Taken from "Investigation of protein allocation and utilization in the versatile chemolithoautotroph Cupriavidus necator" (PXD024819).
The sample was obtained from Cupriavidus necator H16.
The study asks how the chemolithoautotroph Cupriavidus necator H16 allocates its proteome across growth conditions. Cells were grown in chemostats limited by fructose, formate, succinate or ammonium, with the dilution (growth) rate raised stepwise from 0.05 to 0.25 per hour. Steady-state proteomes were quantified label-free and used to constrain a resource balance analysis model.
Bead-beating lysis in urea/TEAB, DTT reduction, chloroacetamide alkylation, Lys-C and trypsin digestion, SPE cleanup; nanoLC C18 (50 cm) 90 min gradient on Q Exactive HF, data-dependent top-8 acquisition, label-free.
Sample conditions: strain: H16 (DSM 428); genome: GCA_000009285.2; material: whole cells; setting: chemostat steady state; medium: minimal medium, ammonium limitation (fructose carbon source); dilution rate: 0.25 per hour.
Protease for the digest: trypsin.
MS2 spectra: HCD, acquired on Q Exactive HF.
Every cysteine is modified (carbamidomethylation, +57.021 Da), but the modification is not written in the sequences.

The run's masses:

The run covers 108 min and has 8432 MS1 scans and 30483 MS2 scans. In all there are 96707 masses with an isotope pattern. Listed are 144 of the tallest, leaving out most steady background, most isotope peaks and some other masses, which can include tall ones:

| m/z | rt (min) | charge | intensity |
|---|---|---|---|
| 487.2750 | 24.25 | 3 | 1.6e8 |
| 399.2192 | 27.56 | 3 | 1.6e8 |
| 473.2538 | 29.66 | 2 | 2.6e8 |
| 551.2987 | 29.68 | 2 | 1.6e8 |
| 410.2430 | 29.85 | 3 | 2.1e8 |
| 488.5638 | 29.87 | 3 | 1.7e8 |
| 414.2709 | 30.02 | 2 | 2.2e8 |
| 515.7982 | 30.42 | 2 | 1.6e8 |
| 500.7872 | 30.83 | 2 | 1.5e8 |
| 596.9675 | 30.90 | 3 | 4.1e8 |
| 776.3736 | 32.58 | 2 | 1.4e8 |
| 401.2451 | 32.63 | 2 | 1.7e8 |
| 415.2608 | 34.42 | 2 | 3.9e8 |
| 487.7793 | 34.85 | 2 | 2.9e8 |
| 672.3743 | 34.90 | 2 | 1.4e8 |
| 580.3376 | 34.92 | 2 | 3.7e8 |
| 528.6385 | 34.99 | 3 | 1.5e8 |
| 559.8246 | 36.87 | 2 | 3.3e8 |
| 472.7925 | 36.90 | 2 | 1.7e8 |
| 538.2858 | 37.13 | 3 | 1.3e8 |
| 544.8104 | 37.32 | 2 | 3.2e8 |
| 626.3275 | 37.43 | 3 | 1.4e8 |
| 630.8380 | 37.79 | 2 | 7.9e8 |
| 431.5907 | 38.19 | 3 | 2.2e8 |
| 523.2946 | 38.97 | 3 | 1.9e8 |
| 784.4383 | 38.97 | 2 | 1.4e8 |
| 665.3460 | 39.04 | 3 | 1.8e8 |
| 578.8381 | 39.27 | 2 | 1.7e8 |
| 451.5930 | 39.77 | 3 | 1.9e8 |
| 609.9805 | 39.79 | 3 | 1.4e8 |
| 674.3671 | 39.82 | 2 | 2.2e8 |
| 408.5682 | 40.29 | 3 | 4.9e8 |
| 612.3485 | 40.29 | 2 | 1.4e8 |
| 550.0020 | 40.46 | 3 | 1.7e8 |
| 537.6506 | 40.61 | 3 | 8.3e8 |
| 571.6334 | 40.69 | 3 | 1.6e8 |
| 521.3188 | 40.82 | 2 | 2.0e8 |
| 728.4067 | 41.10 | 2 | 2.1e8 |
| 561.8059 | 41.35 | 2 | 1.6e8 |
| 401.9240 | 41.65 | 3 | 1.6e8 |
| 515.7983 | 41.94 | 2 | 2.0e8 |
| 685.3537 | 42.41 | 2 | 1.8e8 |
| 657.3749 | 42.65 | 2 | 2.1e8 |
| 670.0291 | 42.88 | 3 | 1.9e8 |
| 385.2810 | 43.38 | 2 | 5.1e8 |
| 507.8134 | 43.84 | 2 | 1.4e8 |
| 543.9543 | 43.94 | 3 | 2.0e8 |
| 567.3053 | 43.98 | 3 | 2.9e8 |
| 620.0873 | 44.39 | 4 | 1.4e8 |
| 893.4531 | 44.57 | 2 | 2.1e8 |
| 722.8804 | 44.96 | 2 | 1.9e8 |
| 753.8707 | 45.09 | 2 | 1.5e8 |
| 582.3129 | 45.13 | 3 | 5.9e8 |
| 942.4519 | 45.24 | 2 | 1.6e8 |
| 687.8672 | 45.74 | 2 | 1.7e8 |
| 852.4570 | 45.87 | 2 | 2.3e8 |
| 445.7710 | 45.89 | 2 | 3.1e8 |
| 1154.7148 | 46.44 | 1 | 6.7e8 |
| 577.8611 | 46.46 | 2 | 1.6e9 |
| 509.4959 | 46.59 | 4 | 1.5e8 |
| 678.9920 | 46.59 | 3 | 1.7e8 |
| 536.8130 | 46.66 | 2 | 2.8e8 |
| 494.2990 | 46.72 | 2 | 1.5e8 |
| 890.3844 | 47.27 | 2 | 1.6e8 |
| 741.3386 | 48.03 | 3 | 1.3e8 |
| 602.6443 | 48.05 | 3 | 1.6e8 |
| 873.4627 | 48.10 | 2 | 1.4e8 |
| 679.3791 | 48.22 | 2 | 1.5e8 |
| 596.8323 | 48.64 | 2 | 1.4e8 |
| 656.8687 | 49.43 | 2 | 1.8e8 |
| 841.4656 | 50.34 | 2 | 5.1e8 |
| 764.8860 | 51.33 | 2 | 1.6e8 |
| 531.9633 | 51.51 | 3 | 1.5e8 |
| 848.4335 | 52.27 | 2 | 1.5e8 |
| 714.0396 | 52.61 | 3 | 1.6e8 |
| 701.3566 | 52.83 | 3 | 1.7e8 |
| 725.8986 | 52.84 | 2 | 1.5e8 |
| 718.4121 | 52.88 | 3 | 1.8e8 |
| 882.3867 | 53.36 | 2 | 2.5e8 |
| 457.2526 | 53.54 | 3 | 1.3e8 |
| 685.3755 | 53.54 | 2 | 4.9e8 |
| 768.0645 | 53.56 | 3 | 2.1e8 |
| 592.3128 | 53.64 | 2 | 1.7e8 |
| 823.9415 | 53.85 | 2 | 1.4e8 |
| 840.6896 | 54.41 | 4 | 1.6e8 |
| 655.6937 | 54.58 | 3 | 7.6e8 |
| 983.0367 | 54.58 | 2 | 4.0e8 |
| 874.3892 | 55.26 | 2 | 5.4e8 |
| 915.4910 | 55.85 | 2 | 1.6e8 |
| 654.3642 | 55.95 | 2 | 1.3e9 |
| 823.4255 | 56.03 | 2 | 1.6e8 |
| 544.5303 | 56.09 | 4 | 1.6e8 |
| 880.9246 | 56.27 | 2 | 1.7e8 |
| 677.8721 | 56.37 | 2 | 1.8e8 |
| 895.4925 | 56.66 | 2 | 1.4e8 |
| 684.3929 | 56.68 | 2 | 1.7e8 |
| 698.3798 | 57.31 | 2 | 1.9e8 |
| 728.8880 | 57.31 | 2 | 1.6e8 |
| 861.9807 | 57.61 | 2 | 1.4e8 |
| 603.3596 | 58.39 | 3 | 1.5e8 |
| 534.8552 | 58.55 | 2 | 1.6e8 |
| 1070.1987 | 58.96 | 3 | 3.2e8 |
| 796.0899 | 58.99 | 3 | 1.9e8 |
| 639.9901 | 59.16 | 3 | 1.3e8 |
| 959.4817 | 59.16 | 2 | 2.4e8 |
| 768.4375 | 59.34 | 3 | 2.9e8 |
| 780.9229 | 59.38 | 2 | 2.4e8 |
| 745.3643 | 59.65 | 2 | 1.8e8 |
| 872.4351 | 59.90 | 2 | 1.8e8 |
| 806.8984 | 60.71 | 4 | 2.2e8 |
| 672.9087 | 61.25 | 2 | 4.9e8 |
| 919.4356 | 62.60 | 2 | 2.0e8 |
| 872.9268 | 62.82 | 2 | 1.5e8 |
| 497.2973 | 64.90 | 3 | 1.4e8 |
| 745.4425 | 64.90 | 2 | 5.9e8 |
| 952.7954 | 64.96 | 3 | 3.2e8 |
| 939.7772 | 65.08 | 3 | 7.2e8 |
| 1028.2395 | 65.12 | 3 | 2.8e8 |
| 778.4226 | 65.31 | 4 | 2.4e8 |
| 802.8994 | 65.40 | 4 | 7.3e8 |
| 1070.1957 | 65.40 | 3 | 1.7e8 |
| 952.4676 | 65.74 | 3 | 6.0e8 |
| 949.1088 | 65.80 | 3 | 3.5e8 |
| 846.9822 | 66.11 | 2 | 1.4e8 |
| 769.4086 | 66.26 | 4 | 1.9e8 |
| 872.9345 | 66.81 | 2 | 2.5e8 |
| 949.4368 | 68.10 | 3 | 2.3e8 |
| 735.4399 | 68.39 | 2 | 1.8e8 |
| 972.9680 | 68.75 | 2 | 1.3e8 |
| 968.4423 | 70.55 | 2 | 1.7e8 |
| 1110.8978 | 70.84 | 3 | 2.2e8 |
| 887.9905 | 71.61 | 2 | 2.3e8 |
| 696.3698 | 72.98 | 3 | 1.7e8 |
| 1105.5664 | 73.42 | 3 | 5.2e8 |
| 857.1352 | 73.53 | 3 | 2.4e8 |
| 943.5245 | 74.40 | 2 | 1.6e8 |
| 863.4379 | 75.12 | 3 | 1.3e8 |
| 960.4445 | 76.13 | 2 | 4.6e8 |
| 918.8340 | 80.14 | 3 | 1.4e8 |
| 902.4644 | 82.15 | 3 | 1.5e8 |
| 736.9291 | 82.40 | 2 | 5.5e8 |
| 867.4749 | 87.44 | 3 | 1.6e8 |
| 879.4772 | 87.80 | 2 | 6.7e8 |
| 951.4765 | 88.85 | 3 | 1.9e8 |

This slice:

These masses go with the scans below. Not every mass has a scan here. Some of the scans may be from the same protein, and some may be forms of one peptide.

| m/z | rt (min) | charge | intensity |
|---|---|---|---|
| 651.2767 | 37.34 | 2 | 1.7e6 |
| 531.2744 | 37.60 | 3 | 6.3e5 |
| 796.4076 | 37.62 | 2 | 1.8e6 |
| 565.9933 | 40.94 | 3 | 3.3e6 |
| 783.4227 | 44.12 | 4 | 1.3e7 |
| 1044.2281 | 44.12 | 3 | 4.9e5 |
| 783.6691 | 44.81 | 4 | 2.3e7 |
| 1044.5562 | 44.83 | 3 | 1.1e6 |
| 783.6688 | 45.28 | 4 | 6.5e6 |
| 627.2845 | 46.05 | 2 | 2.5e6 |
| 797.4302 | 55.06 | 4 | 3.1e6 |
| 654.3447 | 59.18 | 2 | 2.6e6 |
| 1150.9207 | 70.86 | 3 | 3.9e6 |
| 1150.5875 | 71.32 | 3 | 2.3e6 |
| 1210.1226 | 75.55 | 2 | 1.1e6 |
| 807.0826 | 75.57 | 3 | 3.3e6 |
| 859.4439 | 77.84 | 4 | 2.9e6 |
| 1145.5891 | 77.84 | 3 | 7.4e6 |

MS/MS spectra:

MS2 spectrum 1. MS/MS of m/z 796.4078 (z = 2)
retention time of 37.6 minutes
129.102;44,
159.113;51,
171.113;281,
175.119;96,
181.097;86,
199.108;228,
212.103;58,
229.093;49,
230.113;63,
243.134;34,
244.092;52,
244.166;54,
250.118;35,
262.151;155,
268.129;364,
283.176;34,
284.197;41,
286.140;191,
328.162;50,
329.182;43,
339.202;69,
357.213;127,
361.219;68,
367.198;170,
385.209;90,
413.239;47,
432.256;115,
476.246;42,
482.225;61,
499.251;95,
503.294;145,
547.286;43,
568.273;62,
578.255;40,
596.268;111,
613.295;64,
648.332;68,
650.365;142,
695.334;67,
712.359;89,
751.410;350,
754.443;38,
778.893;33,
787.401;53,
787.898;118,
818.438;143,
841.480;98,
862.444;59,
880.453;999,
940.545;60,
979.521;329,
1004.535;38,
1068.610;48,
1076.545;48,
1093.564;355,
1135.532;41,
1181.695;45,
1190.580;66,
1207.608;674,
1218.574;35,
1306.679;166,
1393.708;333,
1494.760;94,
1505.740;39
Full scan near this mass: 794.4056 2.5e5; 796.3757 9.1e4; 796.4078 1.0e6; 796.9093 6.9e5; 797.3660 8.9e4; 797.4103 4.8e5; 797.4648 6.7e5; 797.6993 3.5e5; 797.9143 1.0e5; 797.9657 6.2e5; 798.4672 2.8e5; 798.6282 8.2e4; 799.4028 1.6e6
Peptide candidates:
1. PTSVNNVETFAAVSR [confident, 99%]
Marked peaks:
880.453 → y8
1207.608 → y11
268.129 → b3-H2O
1093.564 → y10
751.410 → y7
1393.708 → y13
979.521 → y9
171.113 → a2
199.108 → b2
286.140 → b3
367.198 → b4-H2O
1306.679 → y12
262.151 → y2
503.294 → y5
650.365 → y6
357.213 → a4
787.898 → parent-NH3++
432.256 → y4
596.268 → b6-NH3
175.119 → y1
499.251 → b5
1494.760 → y14
385.209 → b4
712.359 → b7
181.097 → b2-H2O
361.219 → y3
695.334 → b7-NH3
1190.580 → y11-NH3
613.295 → b6
482.225 → b5-NH3
862.444 → y8-H2O
787.401 → parent-H2O++
328.162 → internal VNN
229.093 → internal NN
1076.545 → y10-NH3
329.182 → internal AAVS
547.286 → y10++

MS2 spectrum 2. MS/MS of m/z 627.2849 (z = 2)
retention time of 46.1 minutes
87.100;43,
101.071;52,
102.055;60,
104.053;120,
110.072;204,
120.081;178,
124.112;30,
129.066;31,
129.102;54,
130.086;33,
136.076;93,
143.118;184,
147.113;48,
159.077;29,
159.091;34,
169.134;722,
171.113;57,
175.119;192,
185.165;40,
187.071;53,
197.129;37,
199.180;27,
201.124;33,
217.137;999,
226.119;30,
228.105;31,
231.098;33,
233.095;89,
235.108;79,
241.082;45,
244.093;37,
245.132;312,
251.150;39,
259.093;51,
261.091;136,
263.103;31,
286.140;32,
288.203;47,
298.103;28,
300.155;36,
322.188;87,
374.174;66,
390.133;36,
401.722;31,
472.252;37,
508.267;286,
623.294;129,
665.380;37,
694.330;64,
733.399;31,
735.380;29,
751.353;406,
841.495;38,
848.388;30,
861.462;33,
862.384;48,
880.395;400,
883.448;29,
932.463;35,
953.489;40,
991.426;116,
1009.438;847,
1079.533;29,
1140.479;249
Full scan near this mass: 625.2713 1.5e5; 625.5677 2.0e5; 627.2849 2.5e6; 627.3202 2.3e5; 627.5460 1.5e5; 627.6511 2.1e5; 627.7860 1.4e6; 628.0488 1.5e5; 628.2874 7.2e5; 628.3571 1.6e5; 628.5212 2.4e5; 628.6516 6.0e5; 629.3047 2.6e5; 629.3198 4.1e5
Peptide candidates:
1. IMEEGADWFR [confident, 99%]
Marked peaks:
217.137 → a2
1009.438 → y8
751.353 → y6
880.395 → y7
245.132 → b2
508.267 → y3
1140.479 → y9
175.119 → y1
120.081 → immonium F
261.091 → internal ME
623.294 → y4
104.053 → immonium M
991.426 → y8-H2O
233.095 → internal ME-CO
322.188 → y2
374.174 → b3
694.330 → y5
102.055 → immonium E
187.071 → internal EG
101.071 → internal GA-CO
259.093 → internal EE
862.384 → y7-H2O
241.082 → internal EE-H2O
244.093 → internal GAD
390.133 → internal MEE
159.091 → immonium W
231.098 → internal EE-CO
129.066 → internal GA
159.077 → internal EG-CO

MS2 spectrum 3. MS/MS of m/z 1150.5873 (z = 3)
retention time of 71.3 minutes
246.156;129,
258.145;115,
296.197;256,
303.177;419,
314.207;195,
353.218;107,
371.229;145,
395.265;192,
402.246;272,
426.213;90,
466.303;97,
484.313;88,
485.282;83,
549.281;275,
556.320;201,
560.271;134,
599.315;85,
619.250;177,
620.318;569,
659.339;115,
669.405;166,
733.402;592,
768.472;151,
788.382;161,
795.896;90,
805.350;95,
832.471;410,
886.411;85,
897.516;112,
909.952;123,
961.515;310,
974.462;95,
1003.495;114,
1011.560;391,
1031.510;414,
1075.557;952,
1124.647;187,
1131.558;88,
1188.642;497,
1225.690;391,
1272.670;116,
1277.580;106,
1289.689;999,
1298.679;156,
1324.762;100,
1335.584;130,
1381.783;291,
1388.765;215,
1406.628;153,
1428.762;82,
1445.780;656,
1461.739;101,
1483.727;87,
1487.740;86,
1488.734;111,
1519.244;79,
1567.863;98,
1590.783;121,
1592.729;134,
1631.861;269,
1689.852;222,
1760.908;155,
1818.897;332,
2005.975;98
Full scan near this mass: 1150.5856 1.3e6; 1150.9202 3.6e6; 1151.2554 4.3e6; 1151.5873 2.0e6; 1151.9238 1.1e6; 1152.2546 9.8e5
Peptide candidates:
1. LLSVAGDCSKPGIYEVEWGVTLNEVLAM(ox)VGAR [confident, 99%]
Marked peaks:
1289.689 → y12
1075.557 → y10
1445.780 → y14
733.402 → y7
620.318 → y6
1188.642 → y11
303.177 → y3
832.471 → y8
1011.560 → y10-CH4SO
1225.690 → y12-CH4SO
1818.897 → b17
961.515 → y9
1381.783 → y14-CH4SO
549.281 → y5
402.246 → y4
1631.861 → y15
296.197 → b3-H2O
1689.852 → b16
1388.765 → y13
556.320 → y6-CH4SO
314.207 → b3
395.265 → b4-H2O
1124.647 → y11-CH4SO
669.405 → y7-CH4SO
1298.679 → b13
1760.908 → y16
768.472 → y8-CH4SO
371.229 → internal LSVA
560.271 → internal PGIYE
246.156 → y2
909.952 → b17++
1590.783 → b15
1272.670 → y12-NH3
258.145 → internal SVA
659.339 → internal PGIYEV
897.516 → y9-CH4SO
1461.739 → b14
1324.762 → y13-CH4SO
1567.863 → y15-CH4SO
466.303 → b5-H2O
795.896 → b15++
1131.558 → b21++
484.313 → b5
1483.727 → y27++
485.282 → y5-CH4SO
1428.762 → y14-NH3
1519.244 → y28++

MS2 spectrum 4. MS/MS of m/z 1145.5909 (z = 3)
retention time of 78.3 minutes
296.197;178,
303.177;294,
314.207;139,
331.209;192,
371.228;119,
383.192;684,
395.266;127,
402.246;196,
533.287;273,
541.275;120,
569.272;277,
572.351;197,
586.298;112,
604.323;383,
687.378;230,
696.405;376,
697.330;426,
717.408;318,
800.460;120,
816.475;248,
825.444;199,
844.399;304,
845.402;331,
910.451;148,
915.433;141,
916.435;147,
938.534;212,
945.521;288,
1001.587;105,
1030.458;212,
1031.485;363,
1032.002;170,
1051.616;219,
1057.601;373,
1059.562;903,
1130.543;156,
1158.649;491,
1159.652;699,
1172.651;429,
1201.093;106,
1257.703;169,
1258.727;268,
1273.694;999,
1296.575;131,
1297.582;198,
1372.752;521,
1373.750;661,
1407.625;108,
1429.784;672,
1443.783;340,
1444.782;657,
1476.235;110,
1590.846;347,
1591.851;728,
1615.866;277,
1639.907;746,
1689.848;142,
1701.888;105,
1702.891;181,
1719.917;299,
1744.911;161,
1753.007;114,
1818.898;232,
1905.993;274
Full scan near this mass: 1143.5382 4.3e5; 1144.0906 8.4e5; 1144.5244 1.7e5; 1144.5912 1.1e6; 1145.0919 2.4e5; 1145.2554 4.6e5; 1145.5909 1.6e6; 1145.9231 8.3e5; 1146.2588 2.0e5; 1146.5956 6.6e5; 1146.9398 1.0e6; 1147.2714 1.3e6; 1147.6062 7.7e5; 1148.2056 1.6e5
Peptide candidates:
1. LLSVAGDCSKPGIYEVEWGVTLNEVLAMVGAR picked at isotope +1 [fairly confident, 90%]
Marked peaks:
1273.694 → y12
1059.562 → y10
1429.784 → y14
1373.750 → y13 iso1
1372.752 → y13
1172.651 → y11
604.323 → y6
717.408 → y7
303.177 → y3
945.521 → y9
1615.866 → y15
533.287 → y5
816.475 → y8
1818.898 → b17
402.246 → y4
296.197 → b3-H2O
1744.911 → y16
1689.848 → b16
314.207 → b3
395.266 → b4-H2O
371.228 → internal LSVA

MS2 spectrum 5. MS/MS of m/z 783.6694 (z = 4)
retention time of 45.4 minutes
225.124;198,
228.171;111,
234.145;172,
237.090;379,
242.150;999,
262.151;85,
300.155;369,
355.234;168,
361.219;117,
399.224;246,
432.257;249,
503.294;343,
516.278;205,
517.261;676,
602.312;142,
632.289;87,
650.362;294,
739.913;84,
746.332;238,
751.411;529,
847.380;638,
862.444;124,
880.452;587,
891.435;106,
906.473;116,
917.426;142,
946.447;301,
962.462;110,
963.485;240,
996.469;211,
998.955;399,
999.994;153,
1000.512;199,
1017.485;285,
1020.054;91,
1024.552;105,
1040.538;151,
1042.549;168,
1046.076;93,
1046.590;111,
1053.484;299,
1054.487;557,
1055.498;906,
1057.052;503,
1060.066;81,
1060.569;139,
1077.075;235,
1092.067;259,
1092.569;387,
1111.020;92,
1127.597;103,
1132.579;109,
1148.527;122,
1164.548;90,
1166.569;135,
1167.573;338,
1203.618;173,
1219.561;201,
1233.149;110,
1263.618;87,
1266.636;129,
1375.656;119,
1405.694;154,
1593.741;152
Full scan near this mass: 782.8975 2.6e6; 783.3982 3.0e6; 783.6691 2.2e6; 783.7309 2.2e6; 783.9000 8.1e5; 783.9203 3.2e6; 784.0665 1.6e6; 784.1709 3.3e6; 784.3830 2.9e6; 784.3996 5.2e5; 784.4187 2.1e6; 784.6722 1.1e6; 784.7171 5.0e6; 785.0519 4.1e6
Peptide candidates:
1. VKPPFPVQQGYLGKPTSVN(deam)NVETFAAVSR [tentative, 50%]
2. VKPPFPVQQ(deam)GYLGKPTSVNNVETFAAVSR [doubtful, 5%]
3. VKPPFPVQ(deam)QGYLGKPTSVNNVETFAAVSR [doubtful, 5%]
4. VKPPFPVQQGYLGKPTSVNN(deam)VETFAAVSR [doubtful, 5%]
Marked peaks, assuming the first:
880.452 → y8
751.411 → y7
503.294 → y5
650.362 → y6
432.257 → y4
1077.075 → b20++
862.444 → y8-H2O
361.219 → y3
228.171 → b2
1233.149 → b23-NH3++
1020.054 → b19++
262.151 → y2

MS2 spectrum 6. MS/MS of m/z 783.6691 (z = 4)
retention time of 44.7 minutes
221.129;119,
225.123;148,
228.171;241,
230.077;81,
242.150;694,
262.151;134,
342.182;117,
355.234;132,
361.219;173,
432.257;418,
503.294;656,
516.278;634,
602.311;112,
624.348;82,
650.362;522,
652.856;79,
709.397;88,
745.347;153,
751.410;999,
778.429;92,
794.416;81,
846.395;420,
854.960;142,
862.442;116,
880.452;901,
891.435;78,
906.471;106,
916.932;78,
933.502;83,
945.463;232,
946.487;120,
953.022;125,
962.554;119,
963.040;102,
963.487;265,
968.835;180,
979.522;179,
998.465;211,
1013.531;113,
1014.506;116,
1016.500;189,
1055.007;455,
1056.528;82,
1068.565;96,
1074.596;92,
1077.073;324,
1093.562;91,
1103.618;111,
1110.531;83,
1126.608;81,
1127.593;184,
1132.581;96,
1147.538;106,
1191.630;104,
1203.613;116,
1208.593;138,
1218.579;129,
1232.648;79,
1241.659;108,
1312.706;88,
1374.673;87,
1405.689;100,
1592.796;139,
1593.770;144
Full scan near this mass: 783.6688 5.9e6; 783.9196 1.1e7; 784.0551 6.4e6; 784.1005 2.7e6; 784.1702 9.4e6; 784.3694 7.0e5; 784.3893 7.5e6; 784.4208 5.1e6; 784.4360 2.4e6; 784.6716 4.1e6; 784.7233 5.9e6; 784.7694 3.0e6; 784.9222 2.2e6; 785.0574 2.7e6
Relative to scan 1, the neutral mass is about 1539.85 Da heavier. The peaks in common include that scan's y3, y4, y5, y6, y7, y8, y9 and y10.
Peptide candidates:
1. VKPPFPVQQGYLGKPTSVN(deam)NVETFAAVSR [leaning, 80%]
2. VKPPFPVQQGYLGKPTSVNN(deam)VETFAAVSR [doubtful, 5%]
Marked peaks, assuming the first:
751.410 → y7
880.452 → y8
242.150 → internal AAV
503.294 → y5
650.362 → y6
432.257 → y4
1077.073 → b20++
228.171 → b2
968.835 → y27+++
979.522 → y9
361.219 → y3
1592.796 → y15
1208.593 → y11
262.151 → y2
342.182 → internal PPF
862.442 → y8-H2O
1241.659 → b11
1068.565 → b20-NH3++
1093.562 → y10
1126.608 → b21++
794.416 → b22+++
230.077 → internal N(deam)N
1232.648 → b23-H2O++

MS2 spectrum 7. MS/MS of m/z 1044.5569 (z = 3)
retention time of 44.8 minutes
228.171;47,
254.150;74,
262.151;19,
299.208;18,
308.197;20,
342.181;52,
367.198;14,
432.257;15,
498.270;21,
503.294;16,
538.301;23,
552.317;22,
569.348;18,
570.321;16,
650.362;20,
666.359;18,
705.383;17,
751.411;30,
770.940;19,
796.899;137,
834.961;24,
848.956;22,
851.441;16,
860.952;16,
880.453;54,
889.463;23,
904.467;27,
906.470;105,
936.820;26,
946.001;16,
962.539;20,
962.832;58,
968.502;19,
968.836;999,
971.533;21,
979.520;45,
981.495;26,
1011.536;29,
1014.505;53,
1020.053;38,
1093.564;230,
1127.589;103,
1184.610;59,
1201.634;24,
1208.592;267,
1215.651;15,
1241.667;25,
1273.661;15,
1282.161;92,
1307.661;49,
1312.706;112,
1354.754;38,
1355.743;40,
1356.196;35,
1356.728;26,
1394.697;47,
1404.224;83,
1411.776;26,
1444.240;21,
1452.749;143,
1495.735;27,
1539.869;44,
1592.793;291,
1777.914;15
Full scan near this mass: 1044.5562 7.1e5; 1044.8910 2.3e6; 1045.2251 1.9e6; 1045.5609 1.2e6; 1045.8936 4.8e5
Relative to scan 1, this peptide measures about 1539.85 Da heavier. Shared peaks include that scan's y2, y4, y5, y6, y7, y8, y9 and y10.
Peptide candidates:
1. VKPPFPVQQGYLGKPTSVN(deam)NVETFAAVSR [confident, 99%]
Marked peaks:
968.836 → y27+++
1592.793 → y15
1208.592 → y11
1093.564 → y10
1452.749 → y27++
796.899 → y15++
1282.161 → y24++
1404.224 → y26++
880.453 → y8
342.181 → internal PPF
1307.661 → y12
1394.697 → y13
228.171 → b2
979.520 → y9
1539.869 → b14
1020.053 → b19++
1354.754 → b12
751.411 → y7
1011.536 → b19-NH3++
1495.735 → y14
1411.776 → b13
1241.667 → b11
889.463 → y17++
538.301 → internal PPFPV
552.317 → b5-NH3
1444.240 → y27-NH3++
308.197 → b3-NH3
962.539 → b18++
650.362 → y6
262.151 → y2
299.208 → internal LGK
569.348 → b5
666.359 → internal PPFPVQ
860.952 → y16++
946.001 → y18++
503.294 → y5
1777.914 → y17
432.257 → y4

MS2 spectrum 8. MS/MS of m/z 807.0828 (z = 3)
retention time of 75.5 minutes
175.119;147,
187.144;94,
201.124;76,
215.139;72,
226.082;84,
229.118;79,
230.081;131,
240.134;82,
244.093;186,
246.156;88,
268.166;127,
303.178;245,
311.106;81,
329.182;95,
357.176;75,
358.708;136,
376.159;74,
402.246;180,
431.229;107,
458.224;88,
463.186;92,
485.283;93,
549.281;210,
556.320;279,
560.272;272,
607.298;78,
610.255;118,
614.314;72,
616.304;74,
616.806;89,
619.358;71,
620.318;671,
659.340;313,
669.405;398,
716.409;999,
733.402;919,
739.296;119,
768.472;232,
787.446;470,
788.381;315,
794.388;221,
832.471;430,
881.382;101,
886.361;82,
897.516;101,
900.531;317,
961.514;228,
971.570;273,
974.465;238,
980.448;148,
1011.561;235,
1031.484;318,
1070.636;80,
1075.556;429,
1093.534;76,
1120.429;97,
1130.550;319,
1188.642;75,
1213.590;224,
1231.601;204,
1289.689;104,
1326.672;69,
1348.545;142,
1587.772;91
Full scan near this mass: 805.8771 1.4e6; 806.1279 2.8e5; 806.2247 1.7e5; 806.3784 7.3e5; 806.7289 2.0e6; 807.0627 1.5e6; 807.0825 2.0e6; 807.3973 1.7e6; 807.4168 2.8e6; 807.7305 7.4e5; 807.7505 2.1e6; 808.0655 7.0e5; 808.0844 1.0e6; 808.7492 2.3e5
Relative to scan 3, the neutral mass is about 1030.51 Da lighter. The peaks in common include scan 3's y5, y6, y7, y8, y9, y10, y11 and y12. Moved by the same mass: that scan's b13 to 268.166 (b3 here), b14 to 431.229 (b4 here), b15 to 560.272 (b5 here), b16 to 659.340 (b6 here), b17 to 788.381 (b7 here).
Peptide candidates:
1. PGIYEVEWGVTLNEVLAM(ox)VGAR [confident, 99%]
Marked peaks:
733.402 → y7
620.318 → y6
832.471 → y8
1075.556 → y10
669.405 → y7-CH4SO
1130.550 → b10
1031.484 → b9
788.381 → b7
659.340 → b6
556.320 → y6-CH4SO
560.272 → b5
303.178 → y3
974.465 → b8
1011.561 → y10-CH4SO
768.472 → y8-CH4SO
961.514 → y9
1213.590 → b11-H2O
549.281 → y5
1231.601 → b11
244.093 → internal NE
402.246 → y4
175.119 → y1
268.166 → b3
431.229 → b4
1289.689 → y12
897.516 → y9-CH4SO
329.182 → internal TLN
187.144 → internal TL-CO
485.283 → y5-CH4SO
1587.772 → b14
246.156 → y2
458.224 → internal TLNE
226.082 → internal NE-H2O
229.118 → internal EV
201.124 → internal VT
1188.642 → y11
357.176 → internal LNE
215.139 → internal TL
1326.672 → b12-H2O

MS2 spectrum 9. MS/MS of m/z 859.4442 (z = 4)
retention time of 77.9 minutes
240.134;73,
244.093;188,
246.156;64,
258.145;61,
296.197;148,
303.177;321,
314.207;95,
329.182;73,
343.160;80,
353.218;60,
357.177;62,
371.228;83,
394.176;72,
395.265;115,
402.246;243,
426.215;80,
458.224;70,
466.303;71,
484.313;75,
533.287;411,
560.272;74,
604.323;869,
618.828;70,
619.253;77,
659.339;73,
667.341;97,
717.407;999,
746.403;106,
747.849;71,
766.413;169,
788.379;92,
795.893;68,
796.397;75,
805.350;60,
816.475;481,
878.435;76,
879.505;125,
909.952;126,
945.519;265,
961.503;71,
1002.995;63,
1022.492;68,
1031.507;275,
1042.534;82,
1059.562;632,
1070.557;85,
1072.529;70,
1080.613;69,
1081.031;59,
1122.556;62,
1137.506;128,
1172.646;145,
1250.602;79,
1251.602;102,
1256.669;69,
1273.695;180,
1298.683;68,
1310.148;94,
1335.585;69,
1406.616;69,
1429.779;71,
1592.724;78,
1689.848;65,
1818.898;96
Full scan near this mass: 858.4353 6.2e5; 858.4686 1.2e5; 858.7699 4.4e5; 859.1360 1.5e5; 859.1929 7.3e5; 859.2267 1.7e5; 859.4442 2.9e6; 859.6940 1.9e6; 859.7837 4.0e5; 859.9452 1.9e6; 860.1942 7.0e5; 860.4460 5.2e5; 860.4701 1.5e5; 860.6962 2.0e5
Peptide candidates:
1. LLSVAGDCSKPGIYEVEWGVTLNEVLAMVGAR picked at isotope +1 [confident, 99%]
Marked peaks:
717.407 → y7
604.323 → y6
1059.562 → y10
816.475 → y8
533.287 → y5
303.177 → y3
945.519 → y9
402.246 → y4
244.093 → internal NE
1273.695 → y12
296.197 → b3-H2O
1172.646 → y11
909.952 → b17++
395.265 → b4-H2O
1818.898 → b17
314.207 → b3
371.228 → internal LSVA
1042.534 → y10-NH3
343.160 → internal NEV
796.397 → b15++ iso1
484.313 → b5
560.272 → internal PGIYE
659.339 → internal PGIYEV
329.182 → internal TLN
240.134 → internal SVA-H2O
1429.779 → y14
466.303 → b5-H2O
458.224 → internal TLNE
1072.529 → b20-NH3++
1256.669 → y12-NH3
795.893 → b15++
1022.492 → b19-H2O++
1298.683 → b13
1689.848 → b16
246.156 → y2
1002.995 → b18++
1122.556 → b21-H2O++
357.177 → internal LNE
258.145 → internal SVA
1081.031 → b20++

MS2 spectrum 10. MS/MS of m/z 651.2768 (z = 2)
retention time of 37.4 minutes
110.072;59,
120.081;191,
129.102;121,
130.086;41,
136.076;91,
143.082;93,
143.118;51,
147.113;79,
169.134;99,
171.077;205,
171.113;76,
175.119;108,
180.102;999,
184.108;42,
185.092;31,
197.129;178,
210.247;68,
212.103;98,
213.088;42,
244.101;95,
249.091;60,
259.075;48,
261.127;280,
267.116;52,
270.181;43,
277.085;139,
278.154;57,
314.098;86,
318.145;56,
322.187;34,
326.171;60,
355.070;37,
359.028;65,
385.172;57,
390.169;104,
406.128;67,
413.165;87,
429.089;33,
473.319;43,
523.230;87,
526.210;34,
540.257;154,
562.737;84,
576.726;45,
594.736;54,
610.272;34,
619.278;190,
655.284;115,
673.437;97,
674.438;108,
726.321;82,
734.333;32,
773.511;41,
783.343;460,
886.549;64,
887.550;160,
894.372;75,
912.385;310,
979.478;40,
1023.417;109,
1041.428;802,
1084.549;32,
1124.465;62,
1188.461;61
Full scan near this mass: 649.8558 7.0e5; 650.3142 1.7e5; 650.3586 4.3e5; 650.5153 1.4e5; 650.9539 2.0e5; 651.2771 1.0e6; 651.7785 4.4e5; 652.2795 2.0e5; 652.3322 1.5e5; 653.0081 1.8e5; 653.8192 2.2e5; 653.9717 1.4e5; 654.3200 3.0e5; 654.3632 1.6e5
Against scan 2, this peptide measures about 47.98 Da heavier. The peaks in common include scan 2's y1 and y2. Moved by the same mass: that scan's y9 to 1188.461.
Peptide candidates:
1. IM(ox)EEGADW(diox)FR [fairly confident, 90%]
Marked peaks:
1041.428 → y8
783.343 → y6
912.385 → y7
261.127 → b2
120.081 → immonium F
619.278 → parent-CH4SO++
197.129 → b2-CH4SO
540.257 → y3
277.085 → internal M(ox)E
655.284 → y4
1023.417 → y8-H2O
175.119 → y1
390.169 → b3
523.230 → y3-NH3
562.737 → y9-CH4SO++
726.321 → y5
894.372 → y7-H2O
406.128 → internal M(ox)EE
1124.465 → y9-CH4SO
1188.461 → y9
326.171 → b3-CH4SO
249.091 → internal M(ox)E-CO
594.736 → y9++
259.075 → internal M(ox)E-H2O
322.187 → y2

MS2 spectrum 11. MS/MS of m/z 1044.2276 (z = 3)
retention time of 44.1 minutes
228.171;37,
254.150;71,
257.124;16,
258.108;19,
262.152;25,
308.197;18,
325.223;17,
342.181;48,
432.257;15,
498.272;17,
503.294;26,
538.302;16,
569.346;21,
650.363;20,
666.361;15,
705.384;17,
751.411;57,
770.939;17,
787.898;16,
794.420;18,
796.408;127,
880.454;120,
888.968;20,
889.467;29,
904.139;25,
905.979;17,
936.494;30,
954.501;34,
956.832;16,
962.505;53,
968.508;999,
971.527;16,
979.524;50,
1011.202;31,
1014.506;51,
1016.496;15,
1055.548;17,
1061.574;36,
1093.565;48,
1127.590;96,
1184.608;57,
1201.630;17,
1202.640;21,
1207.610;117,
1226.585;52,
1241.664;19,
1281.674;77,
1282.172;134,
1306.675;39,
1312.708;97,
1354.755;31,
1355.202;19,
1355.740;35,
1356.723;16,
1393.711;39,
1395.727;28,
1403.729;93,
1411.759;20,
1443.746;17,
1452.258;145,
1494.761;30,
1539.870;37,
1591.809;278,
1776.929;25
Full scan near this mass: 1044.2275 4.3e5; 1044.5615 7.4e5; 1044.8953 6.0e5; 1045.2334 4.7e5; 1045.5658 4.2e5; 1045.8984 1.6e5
Against scan 7, this peptide measures about 0.99 Da lighter. Recurring here: scan 7's y2, y4, y5, y6, y7, y8, y9 and y10. Moved by the same mass: that scan's y11 to 1207.610, y12 to 1306.675, y13 to 1393.711, y14 to 1494.761, y15 to 1591.809.
Peptide candidates:
1. VKPPFPVQQGYLGKPTSVNNVETFAAVSR [confident, 99%]
Marked peaks:
968.508 → y27+++
1591.809 → y15
1452.258 → y27++
1282.172 → y24++ iso1
796.408 → y15++
880.454 → y8
1207.610 → y11
1403.729 → y26++
1281.674 → y24++
751.411 → y7
979.524 → y9
1093.565 → y10
342.181 → internal PPF
1306.675 → y12
1393.711 → y13
228.171 → b2
1539.870 → b14
1061.574 → b10-NH3
1354.755 → b12
1011.202 → y28+++
1494.761 → y14
889.467 → y17++ iso1
503.294 → y5
1776.929 → y17
262.152 → y2
569.346 → b5
888.968 → y17++
650.363 → y6
1355.202 → y25++
1241.664 → b11
308.197 → b3-NH3
1443.746 → y27-NH3++
325.223 → b3
1055.548 → y20++
538.302 → internal PPFPV
787.898 → y15-NH3++
257.124 → internal QQ
432.257 → y4
666.361 → internal PPFPVQ

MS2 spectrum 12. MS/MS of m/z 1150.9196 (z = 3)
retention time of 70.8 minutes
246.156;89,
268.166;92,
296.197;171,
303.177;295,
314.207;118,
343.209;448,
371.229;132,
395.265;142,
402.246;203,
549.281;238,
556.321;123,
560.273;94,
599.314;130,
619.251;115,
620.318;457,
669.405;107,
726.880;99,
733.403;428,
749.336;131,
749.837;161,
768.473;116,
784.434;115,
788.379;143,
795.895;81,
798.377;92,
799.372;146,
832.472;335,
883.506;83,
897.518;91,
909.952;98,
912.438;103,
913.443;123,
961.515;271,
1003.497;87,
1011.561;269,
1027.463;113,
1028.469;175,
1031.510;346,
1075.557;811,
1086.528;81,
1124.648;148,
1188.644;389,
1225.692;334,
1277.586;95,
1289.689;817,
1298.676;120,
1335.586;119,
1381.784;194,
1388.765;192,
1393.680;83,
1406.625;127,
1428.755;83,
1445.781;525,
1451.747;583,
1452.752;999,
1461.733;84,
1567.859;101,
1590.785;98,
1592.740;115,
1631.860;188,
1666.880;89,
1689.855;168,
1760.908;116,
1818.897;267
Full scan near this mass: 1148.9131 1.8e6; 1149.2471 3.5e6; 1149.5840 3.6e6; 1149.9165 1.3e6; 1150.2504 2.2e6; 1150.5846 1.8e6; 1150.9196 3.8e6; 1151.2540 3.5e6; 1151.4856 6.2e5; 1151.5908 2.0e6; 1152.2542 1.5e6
Peptide candidates:
1. LLSVAGDCSKPGIYEVEWGVTLNEVLAM(ox)VGAR picked at isotope +1 [confident, 99%]
Marked peaks:
1289.689 → y12
1075.557 → y10
1445.781 → y14
620.318 → y6
733.403 → y7
1188.644 → y11
1031.510 → b10
832.472 → y8
1225.692 → y12-CH4SO
303.177 → y3
961.515 → y9
1011.561 → y10-CH4SO
1818.897 → b17
549.281 → y5
402.246 → y4
1381.784 → y14-CH4SO
1388.765 → y13
1631.860 → y15
296.197 → b3-H2O
1689.855 → b16
1124.648 → y11-CH4SO
395.265 → b4-H2O
371.229 → internal LSVA
556.321 → y6-CH4SO
1298.676 → b13
314.207 → b3
768.473 → y8-CH4SO
1760.908 → y16
669.405 → y7-CH4SO
1567.859 → y15-CH4SO
1590.785 → b15
909.952 → b17++
560.273 → internal PGIYE
268.166 → internal PGI
798.377 → b8-H2O
897.518 → y9-CH4SO
246.156 → y2
1461.733 → b14
1428.755 → y14-NH3
795.895 → b15++

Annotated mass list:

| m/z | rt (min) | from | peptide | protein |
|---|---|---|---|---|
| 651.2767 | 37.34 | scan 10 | IM(ox)EEGADW(diox)FR | hoxF |
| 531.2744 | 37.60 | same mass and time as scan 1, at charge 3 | PTSVNNVETFAAVSR | hoxF |
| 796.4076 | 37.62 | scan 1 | PTSVNNVETFAAVSR | hoxF |
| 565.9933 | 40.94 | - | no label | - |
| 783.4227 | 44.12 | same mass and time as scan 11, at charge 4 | VKPPFPVQQGYLGKPTSVNNVETFAAVSR | hoxF |
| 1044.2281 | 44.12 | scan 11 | VKPPFPVQQGYLGKPTSVNNVETFAAVSR | hoxF |
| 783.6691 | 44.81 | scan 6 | VKPPFPVQQGYLGKPTSVN(deam)NVETFAAVSR (site uncertain) | hoxF |
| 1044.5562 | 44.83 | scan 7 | VKPPFPVQQGYLGKPTSVN(deam)NVETFAAVSR | hoxF |
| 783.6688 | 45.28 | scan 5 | VKPPFPVQQGYLGKPTSVN(deam)NVETFAAVSR (only a guess) | hoxF, if the peptide is right |
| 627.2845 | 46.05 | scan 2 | IMEEGADWFR | hoxF |
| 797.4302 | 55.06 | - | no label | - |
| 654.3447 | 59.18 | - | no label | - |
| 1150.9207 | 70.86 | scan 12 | LLSVAGDCSKPGIYEVEWGVTLNEVLAM(ox)VGAR picked at isotope +1 | hoxF |
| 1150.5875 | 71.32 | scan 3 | LLSVAGDCSKPGIYEVEWGVTLNEVLAM(ox)VGAR | hoxF |
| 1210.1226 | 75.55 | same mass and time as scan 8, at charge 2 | PGIYEVEWGVTLNEVLAM(ox)VGAR | hoxF |
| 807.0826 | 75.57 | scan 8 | PGIYEVEWGVTLNEVLAM(ox)VGAR | hoxF |
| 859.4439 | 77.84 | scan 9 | LLSVAGDCSKPGIYEVEWGVTLNEVLAMVGAR picked at isotope +1 | hoxF |
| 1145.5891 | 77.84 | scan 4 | LLSVAGDCSKPGIYEVEWGVTLNEVLAMVGAR picked at isotope +1 | hoxF |

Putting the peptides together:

- Scans 1, 2, 3, 4, 6, 7, 8, 9, 10, 11 and 12: 5 peptides of NAD-reducing hydrogenase HoxS subunit alpha (hoxF, P22317). These scans cover residues 357-395 and 407-438 of its 602 residues. Scan 5 may belong here too.